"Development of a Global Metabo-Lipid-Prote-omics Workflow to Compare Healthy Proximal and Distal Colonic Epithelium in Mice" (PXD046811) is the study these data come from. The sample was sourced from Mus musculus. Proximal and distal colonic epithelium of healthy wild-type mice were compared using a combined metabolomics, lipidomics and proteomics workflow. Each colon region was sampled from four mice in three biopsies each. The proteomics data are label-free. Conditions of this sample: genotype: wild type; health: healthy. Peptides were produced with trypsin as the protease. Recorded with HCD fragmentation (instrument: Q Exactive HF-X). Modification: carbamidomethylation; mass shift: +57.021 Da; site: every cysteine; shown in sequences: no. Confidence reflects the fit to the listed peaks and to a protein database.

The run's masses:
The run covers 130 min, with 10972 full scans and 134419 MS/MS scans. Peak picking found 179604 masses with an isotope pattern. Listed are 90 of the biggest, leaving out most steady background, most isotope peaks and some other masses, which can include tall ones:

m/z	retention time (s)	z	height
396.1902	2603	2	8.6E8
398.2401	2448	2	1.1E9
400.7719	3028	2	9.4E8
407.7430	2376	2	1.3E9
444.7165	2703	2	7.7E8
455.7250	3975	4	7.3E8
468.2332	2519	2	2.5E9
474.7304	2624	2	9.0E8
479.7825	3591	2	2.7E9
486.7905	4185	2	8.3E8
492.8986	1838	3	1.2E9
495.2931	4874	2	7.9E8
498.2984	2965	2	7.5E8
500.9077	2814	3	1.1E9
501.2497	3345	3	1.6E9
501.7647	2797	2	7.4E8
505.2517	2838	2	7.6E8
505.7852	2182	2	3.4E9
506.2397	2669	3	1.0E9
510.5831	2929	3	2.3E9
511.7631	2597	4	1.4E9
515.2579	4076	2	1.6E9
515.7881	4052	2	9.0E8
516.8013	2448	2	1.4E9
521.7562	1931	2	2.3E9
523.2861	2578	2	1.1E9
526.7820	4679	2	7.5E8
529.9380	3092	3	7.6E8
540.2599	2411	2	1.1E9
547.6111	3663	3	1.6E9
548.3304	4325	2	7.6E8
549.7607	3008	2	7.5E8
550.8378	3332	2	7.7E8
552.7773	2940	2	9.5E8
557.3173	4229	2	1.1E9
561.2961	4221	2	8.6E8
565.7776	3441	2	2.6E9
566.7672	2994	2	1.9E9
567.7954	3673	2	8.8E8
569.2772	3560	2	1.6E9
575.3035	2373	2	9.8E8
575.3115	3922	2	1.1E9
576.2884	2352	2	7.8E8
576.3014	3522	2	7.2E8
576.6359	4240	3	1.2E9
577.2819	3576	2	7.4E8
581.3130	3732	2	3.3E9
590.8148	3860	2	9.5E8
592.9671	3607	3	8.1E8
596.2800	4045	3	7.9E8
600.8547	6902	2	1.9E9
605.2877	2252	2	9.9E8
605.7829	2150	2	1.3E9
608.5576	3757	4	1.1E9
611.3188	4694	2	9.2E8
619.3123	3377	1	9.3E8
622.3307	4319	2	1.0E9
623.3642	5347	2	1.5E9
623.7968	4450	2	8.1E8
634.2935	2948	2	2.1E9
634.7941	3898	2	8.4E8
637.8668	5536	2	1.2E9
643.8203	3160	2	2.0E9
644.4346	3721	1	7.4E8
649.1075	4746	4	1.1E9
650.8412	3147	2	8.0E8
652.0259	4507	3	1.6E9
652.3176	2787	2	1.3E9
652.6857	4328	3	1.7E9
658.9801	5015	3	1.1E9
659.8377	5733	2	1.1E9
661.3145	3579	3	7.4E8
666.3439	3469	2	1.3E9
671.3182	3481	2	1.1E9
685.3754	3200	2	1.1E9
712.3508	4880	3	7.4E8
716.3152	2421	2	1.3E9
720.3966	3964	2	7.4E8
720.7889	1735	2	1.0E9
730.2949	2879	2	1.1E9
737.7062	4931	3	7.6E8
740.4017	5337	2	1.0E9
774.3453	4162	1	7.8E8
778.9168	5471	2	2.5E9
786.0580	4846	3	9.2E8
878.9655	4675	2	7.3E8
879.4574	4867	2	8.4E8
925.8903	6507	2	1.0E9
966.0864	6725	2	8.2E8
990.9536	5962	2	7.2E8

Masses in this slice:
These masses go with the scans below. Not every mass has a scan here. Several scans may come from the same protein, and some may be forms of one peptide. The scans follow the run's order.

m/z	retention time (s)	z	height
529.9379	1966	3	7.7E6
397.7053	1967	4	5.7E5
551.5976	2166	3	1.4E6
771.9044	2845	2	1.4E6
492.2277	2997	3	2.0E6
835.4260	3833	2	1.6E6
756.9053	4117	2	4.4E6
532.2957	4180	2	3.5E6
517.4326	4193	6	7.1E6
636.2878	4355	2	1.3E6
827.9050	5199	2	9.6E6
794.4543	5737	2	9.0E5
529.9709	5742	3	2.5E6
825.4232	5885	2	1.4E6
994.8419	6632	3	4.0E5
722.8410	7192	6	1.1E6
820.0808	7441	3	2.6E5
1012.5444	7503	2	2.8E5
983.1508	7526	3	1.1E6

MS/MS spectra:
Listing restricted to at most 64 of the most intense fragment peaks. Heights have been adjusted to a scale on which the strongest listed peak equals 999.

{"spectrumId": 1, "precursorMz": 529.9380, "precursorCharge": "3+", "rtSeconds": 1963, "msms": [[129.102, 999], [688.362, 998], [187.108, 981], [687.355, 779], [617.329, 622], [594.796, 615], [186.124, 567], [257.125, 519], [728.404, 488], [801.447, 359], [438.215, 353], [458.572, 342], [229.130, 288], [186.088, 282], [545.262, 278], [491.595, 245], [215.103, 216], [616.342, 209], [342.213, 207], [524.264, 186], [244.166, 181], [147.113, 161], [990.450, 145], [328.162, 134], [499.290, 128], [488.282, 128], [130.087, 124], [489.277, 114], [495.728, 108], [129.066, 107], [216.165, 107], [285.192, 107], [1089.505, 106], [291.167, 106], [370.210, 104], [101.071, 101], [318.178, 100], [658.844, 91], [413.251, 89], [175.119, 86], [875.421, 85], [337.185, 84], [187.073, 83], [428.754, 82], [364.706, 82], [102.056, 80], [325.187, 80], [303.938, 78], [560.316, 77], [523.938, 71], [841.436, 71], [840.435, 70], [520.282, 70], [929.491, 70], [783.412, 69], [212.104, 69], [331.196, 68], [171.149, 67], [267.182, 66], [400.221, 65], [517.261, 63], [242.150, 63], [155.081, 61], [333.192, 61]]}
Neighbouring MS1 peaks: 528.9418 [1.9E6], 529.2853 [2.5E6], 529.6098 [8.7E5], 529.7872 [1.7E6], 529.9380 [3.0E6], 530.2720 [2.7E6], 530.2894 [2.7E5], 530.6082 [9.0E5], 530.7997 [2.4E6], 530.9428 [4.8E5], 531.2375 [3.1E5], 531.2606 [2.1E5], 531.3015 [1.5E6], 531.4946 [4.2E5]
Fragment annotation: 147.11 y1+ +K, 291.17 y3+ +GS, 517.26 y5+ +PE, 337.19 y6++ +R, 875.42 y8+ +SD, 438.22 y8++, 990.45 y9+ +D, 495.73 y9++, 545.26 y10++ +V, 594.80 y11++ +V, 658.84 y12++ +K, 687.36 y13++ +G, 458.57 y13+++, 491.60 y14+++ +V, 215.10 b2+ +DV, 400.22 b4+ +GK, 499.29 b5+ +V, 129.10 y1-H2O+, 130.09 y1-NH3+, 187.11 a2+, 523.94 prec-H2O+++, 524.26 prec-NH3+++, 285.19 int VGK, 102.06 immonium E
Peptide call: DVGKVVDSDRPEGSK (high)
Another precursor seems to contribute: GAGAIAGASASPK (2+), giving 129.07 b2+, 186.09 b3+, 244.17 y2+, 257.13 b4+, 331.20 y3+, 370.21 b5+, 617.33 y7+, 688.36 y8+, 801.45 y9+

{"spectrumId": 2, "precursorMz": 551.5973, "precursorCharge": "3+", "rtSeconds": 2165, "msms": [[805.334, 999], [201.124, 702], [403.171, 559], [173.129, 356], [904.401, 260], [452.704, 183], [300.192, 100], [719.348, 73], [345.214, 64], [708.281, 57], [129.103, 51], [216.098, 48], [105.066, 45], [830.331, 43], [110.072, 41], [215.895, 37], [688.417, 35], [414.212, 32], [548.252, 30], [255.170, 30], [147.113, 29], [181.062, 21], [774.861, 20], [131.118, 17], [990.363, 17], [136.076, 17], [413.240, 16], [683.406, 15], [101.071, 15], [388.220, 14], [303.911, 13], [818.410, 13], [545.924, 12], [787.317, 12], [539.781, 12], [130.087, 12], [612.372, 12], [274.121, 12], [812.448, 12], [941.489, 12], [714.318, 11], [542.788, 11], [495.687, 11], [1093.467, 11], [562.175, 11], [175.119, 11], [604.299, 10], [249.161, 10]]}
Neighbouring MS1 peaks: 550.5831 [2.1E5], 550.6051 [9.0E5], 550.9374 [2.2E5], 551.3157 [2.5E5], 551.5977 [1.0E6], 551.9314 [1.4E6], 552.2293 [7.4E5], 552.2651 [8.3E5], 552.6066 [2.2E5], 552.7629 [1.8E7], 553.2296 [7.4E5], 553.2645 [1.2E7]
Fragment annotation: 147.11 y1+ +K, 345.21 y3+ +PT, 612.37 y6+ +GPL, 683.41 y7+ +A, 812.45 y8+ +E, 941.49 y9+ +E, 539.78 y10++ +H, 604.30 y11++ +E, 719.35 y13++ +TE, 216.10 b2+ +SQ, 129.10 y1-H2O+, 130.09 y1-NH3+, 774.86 y14-NH3++, 545.92 prec-NH3+++, 101.07 immonium Q, 110.07 immonium H
Peptide call: SQTEEHEEAGPLPTK (fairly high)

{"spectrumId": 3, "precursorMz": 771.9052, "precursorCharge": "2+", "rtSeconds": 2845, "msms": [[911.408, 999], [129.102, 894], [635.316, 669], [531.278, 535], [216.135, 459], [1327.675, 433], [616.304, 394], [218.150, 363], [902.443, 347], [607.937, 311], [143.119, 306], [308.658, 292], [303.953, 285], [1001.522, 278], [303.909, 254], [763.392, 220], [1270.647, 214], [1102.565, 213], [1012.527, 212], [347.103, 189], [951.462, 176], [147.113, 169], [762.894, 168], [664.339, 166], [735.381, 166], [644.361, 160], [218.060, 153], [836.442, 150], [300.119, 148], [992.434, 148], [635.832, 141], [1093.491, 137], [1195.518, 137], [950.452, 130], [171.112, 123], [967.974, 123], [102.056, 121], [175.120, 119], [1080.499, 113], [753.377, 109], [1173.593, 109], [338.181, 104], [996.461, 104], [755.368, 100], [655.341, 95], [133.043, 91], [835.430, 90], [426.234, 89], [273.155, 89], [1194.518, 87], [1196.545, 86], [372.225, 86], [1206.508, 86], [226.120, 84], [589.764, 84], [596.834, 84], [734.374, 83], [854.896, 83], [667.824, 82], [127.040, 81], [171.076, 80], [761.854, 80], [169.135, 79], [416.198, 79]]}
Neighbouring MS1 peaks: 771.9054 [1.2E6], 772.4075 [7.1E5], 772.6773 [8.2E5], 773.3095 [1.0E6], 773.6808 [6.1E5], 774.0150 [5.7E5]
Fragment annotation: 147.11 y1+ +K, 218.15 y2+ +A, 531.28 y5+ +PSE, 644.36 y6+ +L, 902.44 y8+ +EE, 1001.52 y9+ +V, 1102.57 y10+ +T, 1173.59 y11+ +A, 1270.65 y12+ +P, 635.83 y12++, 1327.68 y13+ +G, 664.34 y13++, 216.14 b2+ +SK, 273.16 b3+ +G, 1012.53 b10+, 129.10 y1-H2O+, 655.34 y13-H2O++, 753.38 b8-NH3+, 762.89 prec-H2O++, 763.39 prec-NH3++, 226.12 int GPA, 102.06 immonium E
Peptide call: SKGPATVEELPSEAK (high)
Another precursor seems to contribute: CGEDEDTVPAEYR (2+), giving 175.12 y1+, 218.06 b2+, 338.18 y2+, 347.10 b3+, 635.32 y5+, 835.43 y7+, 950.45 y8+, 1194.52 y10+

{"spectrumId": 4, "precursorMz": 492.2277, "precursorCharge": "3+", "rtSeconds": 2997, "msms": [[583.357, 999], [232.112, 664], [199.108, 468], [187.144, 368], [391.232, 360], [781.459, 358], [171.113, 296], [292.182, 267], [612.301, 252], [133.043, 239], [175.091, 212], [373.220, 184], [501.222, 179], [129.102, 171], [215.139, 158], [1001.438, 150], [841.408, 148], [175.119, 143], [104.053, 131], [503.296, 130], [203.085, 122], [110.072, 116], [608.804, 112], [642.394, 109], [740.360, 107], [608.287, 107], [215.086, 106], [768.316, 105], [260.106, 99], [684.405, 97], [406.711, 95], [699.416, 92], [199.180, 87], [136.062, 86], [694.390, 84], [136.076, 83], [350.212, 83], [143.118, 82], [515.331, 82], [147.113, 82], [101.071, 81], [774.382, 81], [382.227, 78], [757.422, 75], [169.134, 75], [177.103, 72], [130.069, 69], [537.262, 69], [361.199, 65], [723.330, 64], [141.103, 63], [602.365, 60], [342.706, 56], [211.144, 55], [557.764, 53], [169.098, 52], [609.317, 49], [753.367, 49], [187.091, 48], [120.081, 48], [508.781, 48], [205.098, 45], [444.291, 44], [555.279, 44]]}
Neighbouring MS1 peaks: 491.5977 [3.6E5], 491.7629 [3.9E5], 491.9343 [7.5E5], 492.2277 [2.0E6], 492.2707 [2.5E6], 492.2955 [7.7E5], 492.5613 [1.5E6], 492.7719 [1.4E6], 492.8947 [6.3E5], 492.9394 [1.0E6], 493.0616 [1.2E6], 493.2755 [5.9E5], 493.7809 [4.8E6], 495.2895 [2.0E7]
Fragment annotation: 175.12 y1+ +R, 361.20 y2+ +W, 555.28 y4+ +GH, 612.30 y5+ +G, 740.36 y6+ +Q, 841.41 y7+ +T, 1001.44 y8+ +C, 501.22 y8++, 557.76 y9++ +L, 608.29 y10++ +T, 260.11 b2+ +CV, 723.33 y6-NH3+, 133.04 a1+, 232.11 a2+, 101.07 immonium Q, 110.07 immonium H
Peptide call: CVTLCTQGGHWR (high)
Another precursor seems to contribute: MAPTPIPTR (2+), giving 203.09 b2+, 373.22 y3+, 583.36 y5+, 684.41 y6+, 781.46 y7+

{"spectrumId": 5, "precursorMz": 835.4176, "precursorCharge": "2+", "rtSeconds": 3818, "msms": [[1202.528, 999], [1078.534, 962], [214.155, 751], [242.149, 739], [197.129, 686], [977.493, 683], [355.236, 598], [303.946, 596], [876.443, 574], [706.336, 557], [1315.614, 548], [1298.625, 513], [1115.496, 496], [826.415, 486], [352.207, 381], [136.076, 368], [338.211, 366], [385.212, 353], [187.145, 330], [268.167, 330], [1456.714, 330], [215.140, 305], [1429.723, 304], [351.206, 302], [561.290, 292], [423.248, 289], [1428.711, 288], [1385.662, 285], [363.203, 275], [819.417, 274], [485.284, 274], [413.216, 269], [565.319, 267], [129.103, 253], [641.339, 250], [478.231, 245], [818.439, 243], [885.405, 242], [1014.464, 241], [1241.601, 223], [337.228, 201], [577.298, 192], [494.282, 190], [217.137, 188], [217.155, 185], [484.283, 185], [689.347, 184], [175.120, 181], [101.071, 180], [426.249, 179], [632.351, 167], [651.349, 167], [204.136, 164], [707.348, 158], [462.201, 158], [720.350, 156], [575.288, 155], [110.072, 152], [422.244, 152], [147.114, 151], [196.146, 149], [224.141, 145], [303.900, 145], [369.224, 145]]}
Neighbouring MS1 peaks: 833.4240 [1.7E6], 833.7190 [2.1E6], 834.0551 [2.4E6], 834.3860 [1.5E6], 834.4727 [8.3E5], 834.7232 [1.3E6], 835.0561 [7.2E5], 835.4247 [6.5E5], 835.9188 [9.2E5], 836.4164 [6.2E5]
Fragment annotation: 175.12 y1+ +R, 369.22 y3+ +PP, 426.25 y4+ +G, 641.34 y7+ +SGA, 885.41 y9+ +ED, 1014.46 y10+ +E, 1115.50 y11+ +T, 1202.53 y12+ +S, 1315.61 y13+ +L, 1428.71 y14+ +L, 242.15 b2+ +QI, 355.24 b3+ +L, 706.34 y14-NH3++, 224.14 b2-H2O+, 337.23 b3-H2O+, 338.21 b3-NH3+, 101.07 a1+, 214.16 a2+, 826.42 prec-H2O++, 1429.72 y14+ 13C
Peptide call: QILLSTEEDSGAGPPR (fairly high)

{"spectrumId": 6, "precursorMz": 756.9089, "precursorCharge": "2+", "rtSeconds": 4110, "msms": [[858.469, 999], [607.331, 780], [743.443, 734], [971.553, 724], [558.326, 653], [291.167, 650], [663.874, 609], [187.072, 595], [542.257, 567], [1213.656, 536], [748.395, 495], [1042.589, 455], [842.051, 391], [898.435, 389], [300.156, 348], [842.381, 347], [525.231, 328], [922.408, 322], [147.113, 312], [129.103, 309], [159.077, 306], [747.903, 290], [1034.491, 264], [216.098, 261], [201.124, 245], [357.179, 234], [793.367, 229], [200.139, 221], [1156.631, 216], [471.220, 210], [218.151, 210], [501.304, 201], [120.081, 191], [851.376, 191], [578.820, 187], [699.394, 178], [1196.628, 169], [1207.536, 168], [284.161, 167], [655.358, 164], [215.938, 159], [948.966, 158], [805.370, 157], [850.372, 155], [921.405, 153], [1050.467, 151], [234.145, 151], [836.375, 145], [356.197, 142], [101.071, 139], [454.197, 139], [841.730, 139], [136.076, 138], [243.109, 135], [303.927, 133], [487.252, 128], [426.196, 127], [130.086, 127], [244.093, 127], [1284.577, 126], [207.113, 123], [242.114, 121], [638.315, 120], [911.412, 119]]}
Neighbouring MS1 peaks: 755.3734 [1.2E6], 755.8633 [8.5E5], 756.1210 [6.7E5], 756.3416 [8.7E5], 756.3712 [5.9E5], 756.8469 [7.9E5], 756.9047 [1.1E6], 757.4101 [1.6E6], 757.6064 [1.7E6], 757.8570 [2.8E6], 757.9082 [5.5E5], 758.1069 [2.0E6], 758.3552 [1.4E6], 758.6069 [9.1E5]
Fragment annotation: no ion series assigned
Peptide call: not identified

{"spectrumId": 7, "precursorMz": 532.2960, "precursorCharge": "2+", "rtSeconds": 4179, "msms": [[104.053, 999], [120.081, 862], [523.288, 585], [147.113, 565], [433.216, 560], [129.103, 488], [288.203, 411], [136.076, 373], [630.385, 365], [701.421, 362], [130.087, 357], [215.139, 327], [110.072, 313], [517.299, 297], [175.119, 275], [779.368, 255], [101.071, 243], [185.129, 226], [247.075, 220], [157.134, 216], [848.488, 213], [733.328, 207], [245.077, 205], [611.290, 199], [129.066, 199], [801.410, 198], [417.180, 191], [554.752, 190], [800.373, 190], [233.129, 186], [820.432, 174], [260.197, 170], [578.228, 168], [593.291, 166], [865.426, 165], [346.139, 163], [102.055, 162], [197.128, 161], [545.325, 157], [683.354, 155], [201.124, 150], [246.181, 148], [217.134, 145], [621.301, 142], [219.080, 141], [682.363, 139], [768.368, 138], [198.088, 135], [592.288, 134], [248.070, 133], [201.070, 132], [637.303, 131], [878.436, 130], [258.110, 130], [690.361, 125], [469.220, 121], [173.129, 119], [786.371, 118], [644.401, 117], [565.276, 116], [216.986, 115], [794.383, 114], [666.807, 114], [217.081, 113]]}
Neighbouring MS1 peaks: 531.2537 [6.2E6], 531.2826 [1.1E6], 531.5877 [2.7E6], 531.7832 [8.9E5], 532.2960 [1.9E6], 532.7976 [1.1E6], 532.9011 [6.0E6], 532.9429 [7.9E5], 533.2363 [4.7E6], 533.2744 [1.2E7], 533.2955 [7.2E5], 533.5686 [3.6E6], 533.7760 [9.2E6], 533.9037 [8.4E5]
Fragment annotation: 147.11 y1+ +K, 260.20 y2+ +L, 517.30 y4+ +EQ, 630.39 y5+ +L, 701.42 y6+ +A, 848.49 y7+ +F, 129.10 y1-H2O+, 130.09 y1-NH3+, 198.09 b2-H2O+, 346.14 b3-NH3+, 417.18 b4-NH3+, 101.07 a1+, 523.29 prec-H2O++, 102.06 immonium E, 120.08 immonium F
Peptide call: QSFALEQLK (high)

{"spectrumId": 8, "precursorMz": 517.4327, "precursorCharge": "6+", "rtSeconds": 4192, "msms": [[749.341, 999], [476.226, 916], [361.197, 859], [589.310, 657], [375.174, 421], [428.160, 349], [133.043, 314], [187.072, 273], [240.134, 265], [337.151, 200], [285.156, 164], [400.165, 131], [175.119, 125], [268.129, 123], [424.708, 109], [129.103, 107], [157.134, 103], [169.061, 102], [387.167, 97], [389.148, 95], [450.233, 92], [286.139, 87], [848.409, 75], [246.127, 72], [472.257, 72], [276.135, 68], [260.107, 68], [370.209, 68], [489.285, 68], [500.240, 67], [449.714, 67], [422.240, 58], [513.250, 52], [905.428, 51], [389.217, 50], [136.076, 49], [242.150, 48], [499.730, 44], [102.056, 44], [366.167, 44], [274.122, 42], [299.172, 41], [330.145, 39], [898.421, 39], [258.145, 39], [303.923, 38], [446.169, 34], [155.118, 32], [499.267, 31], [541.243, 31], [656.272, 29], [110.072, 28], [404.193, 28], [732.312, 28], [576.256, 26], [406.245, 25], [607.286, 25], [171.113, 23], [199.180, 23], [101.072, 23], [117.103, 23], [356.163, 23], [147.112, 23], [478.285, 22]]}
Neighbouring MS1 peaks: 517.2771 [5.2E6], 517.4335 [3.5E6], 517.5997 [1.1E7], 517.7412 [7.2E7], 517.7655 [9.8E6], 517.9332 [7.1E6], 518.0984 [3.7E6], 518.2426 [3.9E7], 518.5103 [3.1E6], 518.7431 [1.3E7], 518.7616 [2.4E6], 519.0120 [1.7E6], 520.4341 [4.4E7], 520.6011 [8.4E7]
Fragment annotation: 147.11 y1+ +K, 607.29 y5+, 898.42 y8+ +PGH, 449.71 y8++, 500.24 y9++ +T, 905.43 b8+, 129.10 y1-H2O+, 258.15 y2-NH3+, 157.13 a2+, 101.07 immonium Q, 102.06 immonium E, 110.07 immonium H, 133.04 immonium C(cam), 136.08 immonium Y
Peptide call: ALSD[-18.0106]HHVYLEGTLLKPNMVTPGHACTQK (very low); else ALS[-18.0106]DHHVYLEGTLLKPNMVTPGHACTQK (very low)

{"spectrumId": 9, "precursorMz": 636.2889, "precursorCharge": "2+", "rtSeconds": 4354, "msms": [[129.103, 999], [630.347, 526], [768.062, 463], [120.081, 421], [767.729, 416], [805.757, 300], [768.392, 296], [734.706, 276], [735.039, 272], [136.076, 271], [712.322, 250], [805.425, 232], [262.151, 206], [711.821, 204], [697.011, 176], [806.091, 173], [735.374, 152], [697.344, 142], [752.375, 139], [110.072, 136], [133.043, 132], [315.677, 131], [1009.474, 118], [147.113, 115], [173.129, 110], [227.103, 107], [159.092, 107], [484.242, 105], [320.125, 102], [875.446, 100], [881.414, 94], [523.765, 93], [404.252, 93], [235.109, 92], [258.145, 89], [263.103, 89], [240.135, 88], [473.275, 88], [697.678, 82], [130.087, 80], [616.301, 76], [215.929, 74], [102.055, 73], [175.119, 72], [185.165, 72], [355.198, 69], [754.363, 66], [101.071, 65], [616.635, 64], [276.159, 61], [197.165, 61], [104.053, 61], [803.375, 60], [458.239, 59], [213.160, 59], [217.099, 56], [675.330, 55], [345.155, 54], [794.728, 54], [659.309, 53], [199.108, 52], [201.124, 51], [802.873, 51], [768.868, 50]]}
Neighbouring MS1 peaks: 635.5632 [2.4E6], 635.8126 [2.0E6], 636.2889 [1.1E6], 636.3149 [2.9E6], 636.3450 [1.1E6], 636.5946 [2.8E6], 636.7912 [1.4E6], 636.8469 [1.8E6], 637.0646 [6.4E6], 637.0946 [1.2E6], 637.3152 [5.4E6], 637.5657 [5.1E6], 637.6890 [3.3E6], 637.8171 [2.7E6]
Fragment annotation: 147.11 y1+ +K, 752.38 y6+, 881.41 y7+ +E, 1009.47 y9+ +GA, 263.10 b2+ +FD, 320.13 b3+ +G, 129.10 y1-H2O+, 130.09 y1-NH3+, 258.15 y2-NH3+, 235.11 a2+, 101.07 immonium Q, 102.06 immonium E, 120.08 immonium F, 159.09 immonium W
Peptide call: FDGAEGSWFQK (high)
Another precursor seems to contribute: WGTLTDCVVMRDPQTK (3+), giving 345.16 b3+, 458.24 b4+, 473.28 y4+, 875.45 y7+

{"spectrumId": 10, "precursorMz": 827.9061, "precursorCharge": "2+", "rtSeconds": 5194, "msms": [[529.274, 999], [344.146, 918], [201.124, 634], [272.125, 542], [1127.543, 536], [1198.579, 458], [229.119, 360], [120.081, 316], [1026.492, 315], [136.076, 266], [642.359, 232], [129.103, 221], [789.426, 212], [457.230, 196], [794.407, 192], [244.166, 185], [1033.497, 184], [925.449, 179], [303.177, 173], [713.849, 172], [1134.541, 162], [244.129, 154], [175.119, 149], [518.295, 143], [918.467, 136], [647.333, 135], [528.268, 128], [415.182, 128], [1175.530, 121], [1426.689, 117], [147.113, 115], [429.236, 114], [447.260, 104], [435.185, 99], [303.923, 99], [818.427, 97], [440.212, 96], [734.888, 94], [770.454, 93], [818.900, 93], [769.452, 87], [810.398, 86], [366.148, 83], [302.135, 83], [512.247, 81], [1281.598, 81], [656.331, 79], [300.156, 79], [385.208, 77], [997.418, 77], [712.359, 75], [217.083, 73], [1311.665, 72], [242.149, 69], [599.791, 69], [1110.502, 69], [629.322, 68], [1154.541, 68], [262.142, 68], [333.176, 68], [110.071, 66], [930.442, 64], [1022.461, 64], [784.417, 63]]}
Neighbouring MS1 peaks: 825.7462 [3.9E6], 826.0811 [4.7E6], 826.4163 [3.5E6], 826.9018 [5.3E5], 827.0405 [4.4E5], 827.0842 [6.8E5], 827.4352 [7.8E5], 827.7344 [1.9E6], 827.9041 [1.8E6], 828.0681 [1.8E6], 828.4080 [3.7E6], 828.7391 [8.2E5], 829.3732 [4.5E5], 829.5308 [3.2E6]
Fragment annotation: 147.11 y1+ +K, 262.14 y2+ +D, 447.26 y4+ +GK, 518.30 y5+ +A, 647.33 y6+ +E, 794.41 y7+ +F, 925.45 y8+ +M, 1026.49 y9+ +T, 1127.54 y10+ +T, 1198.58 y11+ +A, 599.79 y11++, 1311.67 y12+ +L, 656.33 y12++, 1426.69 y13+ +D, 713.85 y13++, 229.12 b2+ +DI, 344.15 b3+ +D, 457.23 b4+ +L, 528.27 b5+ +A, 629.32 b6+ +T, 129.10 y1-H2O+, 244.13 y2-H2O+, 712.36 b7-H2O+, 201.12 a2+, 429.24 a4+, 818.90 prec-H2O++, 300.16 int DLA, 120.08 immonium F
Peptide call: DIDLATTMFEAGKDK (high)
Another precursor seems to contribute: DGVISVNKDSGQFTDEFLPEQR (3+), giving 175.12 y1+, 272.13 b3+, 303.18 y2+, 385.21 b4+, 529.27 y4+, 642.36 y5+, 789.43 y6+, 918.47 y7+, 1033.50 y8+, 1134.54 y9+

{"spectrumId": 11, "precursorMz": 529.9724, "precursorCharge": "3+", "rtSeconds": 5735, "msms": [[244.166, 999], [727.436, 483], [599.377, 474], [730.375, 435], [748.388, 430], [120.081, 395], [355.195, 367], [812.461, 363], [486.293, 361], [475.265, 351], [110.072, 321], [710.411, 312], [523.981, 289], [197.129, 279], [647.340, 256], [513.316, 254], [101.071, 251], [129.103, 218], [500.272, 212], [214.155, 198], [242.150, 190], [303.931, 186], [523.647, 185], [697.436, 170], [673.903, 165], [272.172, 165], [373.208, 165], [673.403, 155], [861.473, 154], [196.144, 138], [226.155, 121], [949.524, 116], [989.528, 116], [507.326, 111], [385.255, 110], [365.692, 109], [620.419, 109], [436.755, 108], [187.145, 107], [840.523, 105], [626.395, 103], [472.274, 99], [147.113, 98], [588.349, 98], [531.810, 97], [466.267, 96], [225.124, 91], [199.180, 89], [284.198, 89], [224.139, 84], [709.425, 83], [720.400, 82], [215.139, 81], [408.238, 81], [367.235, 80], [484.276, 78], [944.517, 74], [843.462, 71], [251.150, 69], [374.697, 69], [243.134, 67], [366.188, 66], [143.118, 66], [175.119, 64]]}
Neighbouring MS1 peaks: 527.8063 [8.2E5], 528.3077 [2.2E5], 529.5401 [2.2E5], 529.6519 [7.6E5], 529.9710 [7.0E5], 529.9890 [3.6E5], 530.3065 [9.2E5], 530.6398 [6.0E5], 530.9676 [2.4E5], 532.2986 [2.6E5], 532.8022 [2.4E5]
Fragment annotation: 147.11 y1+ +K, 244.17 y2+ +P, 373.21 y3+ +E, 486.29 y4+ +I, 599.38 y5+ +L, 727.44 y6+ +Q, 840.52 y7+ +L, 500.27 b4+, 647.34 b5+ +F, 748.39 b6+ +T, 374.70 b6++, 861.47 b7+ +L, 989.53 b8+ +Q, 129.10 y1-H2O+, 226.16 y2-H2O+, 355.20 y3-H2O+, 709.43 y6-H2O+, 710.41 y6-NH3+, 730.38 b6-H2O+, 365.69 b6-H2O++, 366.19 b6-NH3++, 843.46 b7-H2O+, 472.27 a4+, 187.15 int TL-CO, 197.13 int TL-H2O, 214.16 int LQ-CO, 215.14 int TL, 225.12 int EL-H2O, 242.15 int LQ, 243.13 int EL, 484.28 int QLIE, 101.07 immonium Q, 120.08 immonium F
Peptide call: KEELFTLQLIEPK (high)

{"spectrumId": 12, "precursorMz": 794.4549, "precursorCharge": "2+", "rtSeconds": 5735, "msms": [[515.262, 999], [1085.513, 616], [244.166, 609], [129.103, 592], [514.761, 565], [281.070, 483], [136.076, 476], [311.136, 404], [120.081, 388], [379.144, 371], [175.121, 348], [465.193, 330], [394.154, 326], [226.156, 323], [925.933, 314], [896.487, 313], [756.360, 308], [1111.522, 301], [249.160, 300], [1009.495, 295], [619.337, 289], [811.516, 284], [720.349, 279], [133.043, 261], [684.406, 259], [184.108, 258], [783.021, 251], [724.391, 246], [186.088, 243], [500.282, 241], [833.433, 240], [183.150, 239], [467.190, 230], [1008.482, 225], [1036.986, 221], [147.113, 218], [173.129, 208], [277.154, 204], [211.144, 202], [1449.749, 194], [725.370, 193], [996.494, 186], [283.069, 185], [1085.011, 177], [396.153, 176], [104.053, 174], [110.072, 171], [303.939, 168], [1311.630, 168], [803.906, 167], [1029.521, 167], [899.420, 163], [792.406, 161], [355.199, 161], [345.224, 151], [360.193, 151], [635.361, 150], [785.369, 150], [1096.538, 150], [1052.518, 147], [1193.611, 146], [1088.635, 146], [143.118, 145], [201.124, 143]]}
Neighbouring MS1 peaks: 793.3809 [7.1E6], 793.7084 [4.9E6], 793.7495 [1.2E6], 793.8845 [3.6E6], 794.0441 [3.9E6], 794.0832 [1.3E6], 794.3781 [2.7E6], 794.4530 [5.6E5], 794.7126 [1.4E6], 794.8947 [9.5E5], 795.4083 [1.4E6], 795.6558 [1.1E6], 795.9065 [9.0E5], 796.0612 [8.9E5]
Fragment annotation: 147.11 y1+ +K, 244.17 y2+ +P, 1088.64 y9+, 129.10 y1-H2O+, 226.16 y2-H2O+, 355.20 y3-H2O+, 120.08 immonium F
Peptide call: KEELFTLQLIEPK (fairly high)
Another precursor seems to contribute: LYTVDYLSNMVGGR (2+), giving 175.12 y1+, 277.15 b2+, 720.35 y7+, 833.43 y8+, 996.49 y9+, 1111.52 y10+, 1311.63 y12+

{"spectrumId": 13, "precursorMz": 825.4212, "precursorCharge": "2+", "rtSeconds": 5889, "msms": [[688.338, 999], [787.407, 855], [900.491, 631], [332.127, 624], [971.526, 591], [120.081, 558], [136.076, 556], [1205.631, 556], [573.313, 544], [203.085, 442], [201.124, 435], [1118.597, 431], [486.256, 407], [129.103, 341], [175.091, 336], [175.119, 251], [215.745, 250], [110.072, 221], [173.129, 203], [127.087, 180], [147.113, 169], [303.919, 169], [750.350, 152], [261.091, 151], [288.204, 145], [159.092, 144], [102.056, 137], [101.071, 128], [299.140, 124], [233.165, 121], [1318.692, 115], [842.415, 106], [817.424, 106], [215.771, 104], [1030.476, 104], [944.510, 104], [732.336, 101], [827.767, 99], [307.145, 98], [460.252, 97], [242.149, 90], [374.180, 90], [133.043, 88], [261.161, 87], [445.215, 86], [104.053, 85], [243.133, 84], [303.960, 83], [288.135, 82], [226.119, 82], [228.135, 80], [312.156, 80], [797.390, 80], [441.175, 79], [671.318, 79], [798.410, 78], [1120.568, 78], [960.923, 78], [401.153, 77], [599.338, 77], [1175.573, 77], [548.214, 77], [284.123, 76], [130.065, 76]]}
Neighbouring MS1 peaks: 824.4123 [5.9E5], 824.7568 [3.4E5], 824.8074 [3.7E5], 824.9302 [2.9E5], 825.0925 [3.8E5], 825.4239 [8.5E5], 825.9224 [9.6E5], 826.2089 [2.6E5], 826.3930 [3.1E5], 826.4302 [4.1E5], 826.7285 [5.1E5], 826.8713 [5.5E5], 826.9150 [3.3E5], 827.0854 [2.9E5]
Fragment annotation: 175.12 y1+ +R, 288.20 y2+ +I, 573.31 y5+ +GNN, 688.34 y6+ +N[+0.9840], 787.41 y7+ +V, 900.49 y8+ +L, 971.53 y9+ +A, 1118.60 y10+ +F, 1205.63 y11+ +S, 203.09 b2+ +AM, 332.13 b3+ +E, 445.22 b4+ +L, 750.35 b7+ +SFA, 671.32 y6-NH3+, 732.34 b7-H2O+, 175.09 a2+, 173.13 int LS-CO, 201.12 int LS, 228.14 int NI, 243.13 int EL, 261.09 int ME, 102.06 immonium E, 104.05 immonium M, 120.08 immonium F
Peptide call: AMELSFALVN[+0.9840]GNNIR (high)

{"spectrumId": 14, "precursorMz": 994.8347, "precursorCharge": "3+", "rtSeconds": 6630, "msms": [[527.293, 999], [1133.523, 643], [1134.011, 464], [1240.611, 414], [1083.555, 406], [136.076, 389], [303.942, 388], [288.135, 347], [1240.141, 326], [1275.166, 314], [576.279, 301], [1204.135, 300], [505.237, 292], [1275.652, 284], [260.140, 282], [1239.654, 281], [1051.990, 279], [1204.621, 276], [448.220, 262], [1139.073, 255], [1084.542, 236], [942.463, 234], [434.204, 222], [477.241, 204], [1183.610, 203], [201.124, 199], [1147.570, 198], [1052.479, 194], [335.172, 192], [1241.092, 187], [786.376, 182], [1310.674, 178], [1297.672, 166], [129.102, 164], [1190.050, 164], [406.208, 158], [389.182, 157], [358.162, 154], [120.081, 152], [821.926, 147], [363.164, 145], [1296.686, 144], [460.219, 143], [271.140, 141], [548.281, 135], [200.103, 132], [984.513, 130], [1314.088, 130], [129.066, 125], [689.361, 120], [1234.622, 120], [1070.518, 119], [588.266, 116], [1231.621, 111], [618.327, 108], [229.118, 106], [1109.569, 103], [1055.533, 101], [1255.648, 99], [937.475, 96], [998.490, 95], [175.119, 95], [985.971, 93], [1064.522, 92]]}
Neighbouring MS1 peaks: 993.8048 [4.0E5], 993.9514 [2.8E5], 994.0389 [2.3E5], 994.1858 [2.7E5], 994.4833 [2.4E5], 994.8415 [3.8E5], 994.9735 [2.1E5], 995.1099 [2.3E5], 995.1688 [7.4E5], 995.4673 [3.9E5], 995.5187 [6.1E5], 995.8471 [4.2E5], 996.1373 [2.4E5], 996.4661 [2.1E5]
Fragment annotation: 175.12 y1+ +R, 527.29 y5+, 786.38 y8+ +SGD, 942.46 y10+ +GV, 1070.52 y11+ +Q, 1183.61 y12+ +L, 1296.69 y13+ +L, 1083.56 y21++, 1147.57 y22++ +Q, 1204.14 y23++ +L, 1239.65 y24++ +A, 1275.17 y25++ +A, 1310.67 y26++ +A, 129.07 b2+ +AG, 200.10 b3+ +A, 363.16 b4+ +Y, 434.20 b5+ +A, 505.24 b6+ +A, 576.28 b7+ +A, 689.36 b8+ +L, 1139.07 y22-NH3++, 335.17 a4+, 406.21 a5+, 548.28 a7+, 136.08 immonium Y
Peptide call: AGAYAAALQGYQDGVHILLQGVSGDPSPAR (fairly high)

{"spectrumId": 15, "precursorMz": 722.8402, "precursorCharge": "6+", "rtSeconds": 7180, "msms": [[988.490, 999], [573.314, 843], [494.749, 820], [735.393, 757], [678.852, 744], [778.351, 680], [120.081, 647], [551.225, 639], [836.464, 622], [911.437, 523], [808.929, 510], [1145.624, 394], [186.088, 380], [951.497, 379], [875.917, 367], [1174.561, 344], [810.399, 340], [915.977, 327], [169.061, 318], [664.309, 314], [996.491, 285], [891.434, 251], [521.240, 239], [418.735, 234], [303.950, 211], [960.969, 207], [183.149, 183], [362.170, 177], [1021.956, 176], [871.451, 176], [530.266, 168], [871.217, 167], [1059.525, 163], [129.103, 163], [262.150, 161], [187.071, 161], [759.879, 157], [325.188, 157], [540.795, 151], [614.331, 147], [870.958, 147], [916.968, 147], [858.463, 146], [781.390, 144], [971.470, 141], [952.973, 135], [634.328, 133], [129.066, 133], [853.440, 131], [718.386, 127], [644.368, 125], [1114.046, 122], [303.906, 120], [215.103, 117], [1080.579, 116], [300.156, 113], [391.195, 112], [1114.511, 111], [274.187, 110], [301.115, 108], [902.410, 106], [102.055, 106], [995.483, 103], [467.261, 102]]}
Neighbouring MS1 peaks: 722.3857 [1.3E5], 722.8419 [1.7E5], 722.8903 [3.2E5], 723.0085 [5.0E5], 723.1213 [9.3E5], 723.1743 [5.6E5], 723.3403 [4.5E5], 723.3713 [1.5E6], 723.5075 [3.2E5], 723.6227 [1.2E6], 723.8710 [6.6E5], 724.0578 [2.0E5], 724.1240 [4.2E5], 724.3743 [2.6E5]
Fragment annotation: 274.19 y2+ +VR, 759.88 y12++, 810.40 y13++ +T, 875.92 y14++ +M, 911.44 y15++ +A, 960.97 y16++ +V, 996.49 y17++ +A, 988.49 y25+++, 186.09 b2+ +GQ, 301.12 b3+ +D, 169.06 b2-NH3+, 102.06 immonium E
Peptide call: GQDMETEAHQNKLEEMINELAVAMTAVKHEQEYMEVR (fairly high)
Another precursor seems to contribute: KIHESAGLPFFEIFVDAPLNICESR (4+), giving 262.15 y2+, 391.20 y3+, 551.23 y4+, 664.31 y5+, 778.35 y6+, 836.46 b8+, 891.43 y7+, 1059.53 y9+, 1174.56 y10+

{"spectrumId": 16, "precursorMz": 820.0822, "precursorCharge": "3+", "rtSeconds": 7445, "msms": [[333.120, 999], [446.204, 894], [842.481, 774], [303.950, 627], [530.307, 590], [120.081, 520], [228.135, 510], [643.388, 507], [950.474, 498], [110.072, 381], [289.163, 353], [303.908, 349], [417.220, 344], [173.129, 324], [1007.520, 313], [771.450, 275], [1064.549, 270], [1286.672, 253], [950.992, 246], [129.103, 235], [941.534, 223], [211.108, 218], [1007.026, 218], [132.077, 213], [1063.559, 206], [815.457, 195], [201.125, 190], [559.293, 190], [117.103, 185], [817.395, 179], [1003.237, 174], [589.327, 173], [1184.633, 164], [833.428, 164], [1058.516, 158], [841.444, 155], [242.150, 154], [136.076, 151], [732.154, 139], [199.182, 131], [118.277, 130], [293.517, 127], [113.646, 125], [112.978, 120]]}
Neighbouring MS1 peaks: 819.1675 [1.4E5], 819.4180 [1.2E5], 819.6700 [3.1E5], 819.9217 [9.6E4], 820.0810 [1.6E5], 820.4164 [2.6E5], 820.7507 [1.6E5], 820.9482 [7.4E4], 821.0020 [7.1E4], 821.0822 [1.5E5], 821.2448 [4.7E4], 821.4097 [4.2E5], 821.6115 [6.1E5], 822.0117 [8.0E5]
Fragment annotation: 289.16 y3+ +GGR, 417.22 y4+ +Q, 530.31 y5+ +I, 643.39 y6+ +L, 771.45 y7+ +Q, 842.48 y8+ +A, 941.53 y9+ +V, 1184.63 y11+ +NE, 950.47 y17++, 1007.03 y18++ +L, 1063.56 y19++ +L, 333.12 b2+ +NW[+31.9898], 446.20 b3+ +L, 559.29 b4+ +L, 173.13 int VT-CO, 201.13 int VT, 242.15 int QL, 110.07 immonium H, 120.08 immonium F, 1007.52 y18++ 13C
Peptide call: NW[+31.9898]LLFACHVTNEVAQLIQGGR (fairly high)

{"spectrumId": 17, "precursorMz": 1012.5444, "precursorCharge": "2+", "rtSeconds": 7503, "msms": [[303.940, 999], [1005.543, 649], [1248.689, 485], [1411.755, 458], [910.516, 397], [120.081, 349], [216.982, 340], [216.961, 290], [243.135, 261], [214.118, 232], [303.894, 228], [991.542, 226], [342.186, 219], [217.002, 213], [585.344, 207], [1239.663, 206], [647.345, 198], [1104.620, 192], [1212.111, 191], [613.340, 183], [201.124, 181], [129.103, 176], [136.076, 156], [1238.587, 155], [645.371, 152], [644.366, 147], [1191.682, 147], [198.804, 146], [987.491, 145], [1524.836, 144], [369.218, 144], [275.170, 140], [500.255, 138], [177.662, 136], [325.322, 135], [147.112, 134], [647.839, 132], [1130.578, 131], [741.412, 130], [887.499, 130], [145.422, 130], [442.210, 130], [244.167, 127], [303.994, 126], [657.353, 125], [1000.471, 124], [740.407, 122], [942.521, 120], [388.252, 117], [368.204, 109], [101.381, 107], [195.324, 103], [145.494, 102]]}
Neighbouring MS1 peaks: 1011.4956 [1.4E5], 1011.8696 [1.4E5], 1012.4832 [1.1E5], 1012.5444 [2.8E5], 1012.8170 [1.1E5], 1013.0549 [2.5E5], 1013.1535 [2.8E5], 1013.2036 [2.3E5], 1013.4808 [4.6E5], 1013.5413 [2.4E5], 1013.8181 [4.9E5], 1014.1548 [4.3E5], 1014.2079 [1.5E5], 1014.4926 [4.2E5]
Fragment annotation: 147.11 y1+ +K, 275.17 y2+ +Q, 388.25 y3+ +L, 644.37 y5+ +QQ, 991.54 y8+ +SFL, 1104.62 y9+ +L, 1191.68 y10+ +S, 1248.69 y11+ +G, 1411.76 y12+ +Y, 1524.84 y13+ +L, 342.19 b3+ +MPL, 500.26 b5+ +SA, 613.34 b6+ +L, 129.10 y1-H2O+, 887.50 y7-NH3+, 585.34 a6+, 120.08 immonium F, 136.08 immonium Y
Peptide call: MPLSALYGSLSFLQQLQK (high)

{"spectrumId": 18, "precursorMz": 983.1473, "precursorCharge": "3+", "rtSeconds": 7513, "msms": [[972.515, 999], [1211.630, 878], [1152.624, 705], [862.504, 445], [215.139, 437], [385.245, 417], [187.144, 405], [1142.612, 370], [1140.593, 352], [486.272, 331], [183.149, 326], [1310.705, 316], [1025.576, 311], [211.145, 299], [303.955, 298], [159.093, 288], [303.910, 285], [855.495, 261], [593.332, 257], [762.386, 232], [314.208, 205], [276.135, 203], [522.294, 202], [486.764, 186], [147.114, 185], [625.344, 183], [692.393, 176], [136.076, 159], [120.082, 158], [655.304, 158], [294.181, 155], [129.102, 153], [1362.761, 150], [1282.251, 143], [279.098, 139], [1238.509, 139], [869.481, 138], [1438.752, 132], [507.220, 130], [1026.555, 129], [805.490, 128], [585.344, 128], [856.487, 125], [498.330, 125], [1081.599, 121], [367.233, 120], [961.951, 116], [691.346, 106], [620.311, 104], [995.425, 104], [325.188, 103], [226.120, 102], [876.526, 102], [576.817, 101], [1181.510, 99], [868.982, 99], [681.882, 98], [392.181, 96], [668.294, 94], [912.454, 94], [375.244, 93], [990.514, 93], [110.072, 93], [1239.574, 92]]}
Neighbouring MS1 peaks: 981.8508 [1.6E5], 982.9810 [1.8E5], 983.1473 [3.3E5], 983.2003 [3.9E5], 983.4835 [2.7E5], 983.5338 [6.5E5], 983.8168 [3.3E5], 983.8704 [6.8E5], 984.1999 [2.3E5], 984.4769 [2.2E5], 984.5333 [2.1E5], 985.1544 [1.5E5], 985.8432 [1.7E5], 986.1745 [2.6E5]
Fragment annotation: 147.11 y1+ +K, 507.22 y4+ +NDM, 620.31 y5+ +I, 691.35 y6+ +A, 762.39 y7+ +A, 972.52 y9+ +PI, 486.76 y9++, 1142.61 y11+ +GL, 279.10 b2+ +DY, 392.18 b3+ +L, 995.43 b8+, 1181.51 b9+ +W, 1238.51 b10+ +G, 668.29 b11++ +P, 129.10 y1-H2O+, 1310.71 y12-H2O+, 325.19 int GPVA, 110.07 immonium H, 120.08 immonium F, 136.08 immonium Y, 159.09 immonium W
Peptide call: DYLMSTHFWGPVANWGLPIAAINDMK (high)
Another precursor seems to contribute: TIVAINKDPEAPIFQVADYGIVADLFK (3+), giving 215.14 b2+, 294.18 y2+, 314.21 b3+, 385.25 b4+, 498.33 b5+, 522.29 y4+, 593.33 y5+, 692.39 y6+, 855.50 b8+, 862.50 y8+, 1140.59 y10+, 1152.62 b11+, 1211.63 y11+, 1362.76 b13+, 1438.75 y13+

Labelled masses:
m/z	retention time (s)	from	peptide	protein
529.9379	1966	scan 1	DVGKVVDSDRPEGSK	Cdh13
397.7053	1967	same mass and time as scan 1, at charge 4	DVGKVVDSDRPEGSK	Cdh13
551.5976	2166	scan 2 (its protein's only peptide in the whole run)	SQTEEHEEAGPLPTK	Tmem59 (rests on one peptide)
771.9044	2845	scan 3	SKGPATVEELPSEAK	Gipc2
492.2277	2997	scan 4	CVTLCTQGGHWR	Prg2
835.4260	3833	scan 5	QILLSTEEDSGAGPPR	Arhgef1
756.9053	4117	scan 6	unknown	-
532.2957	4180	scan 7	QSFALEQLK	Arhgef1
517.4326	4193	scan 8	ALSD[-18.0106]HHVYLEGTLLKPNMVTPGHACTQK (only a guess)	Aldoa, if the peptide is right
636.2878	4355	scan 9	FDGAEGSWFQK	Arhgef1
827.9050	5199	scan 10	DIDLATTMFEAGKDK	Gipc2
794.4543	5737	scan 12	KEELFTLQLIEPK	Gipc2
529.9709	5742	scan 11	KEELFTLQLIEPK	Gipc2
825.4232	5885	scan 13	AMELSFALVN[+0.9840]GNNIR	Ap1g1
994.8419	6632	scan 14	AGAYAAALQGYQDGVHILLQGVSGDPSPAR	Snx15
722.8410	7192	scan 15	GQDMETEAHQNKLEEMINELAVAMTAVKHEQEYMEVR	Tmed2
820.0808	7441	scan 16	NW[+31.9898]LLFACHVTNEVAQLIQGGR	Mpc1
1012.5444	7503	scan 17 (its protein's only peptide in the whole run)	MPLSALYGSLSFLQQLQK	Gsdmc3 (or a close relative) (rests on one peptide)
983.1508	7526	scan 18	DYLMSTHFWGPVANWGLPIAAINDMK	Mpc1

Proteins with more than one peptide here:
- Scans 3, 10, 11 and 12: 3 peptides of PDZ domain-containing protein GIPC2 (Gipc2, Q9Z2H7). These scans cover residues 187-199, 229-243 and 262-276 of its 314 residues.
- Scans 5, 7 and 9: 3 peptides of Rho guanine nucleotide exchange factor 1 (Arhgef1, Q61210). These scans cover residues 499-509, 518-526 and 835-850 of its 920 residues.
- Scans 16 and 18: 2 peptides of Mitochondrial pyruvate carrier 1 (Mpc1, P63030). These scans cover residues 20-45 and 77-97 of its 109 residues.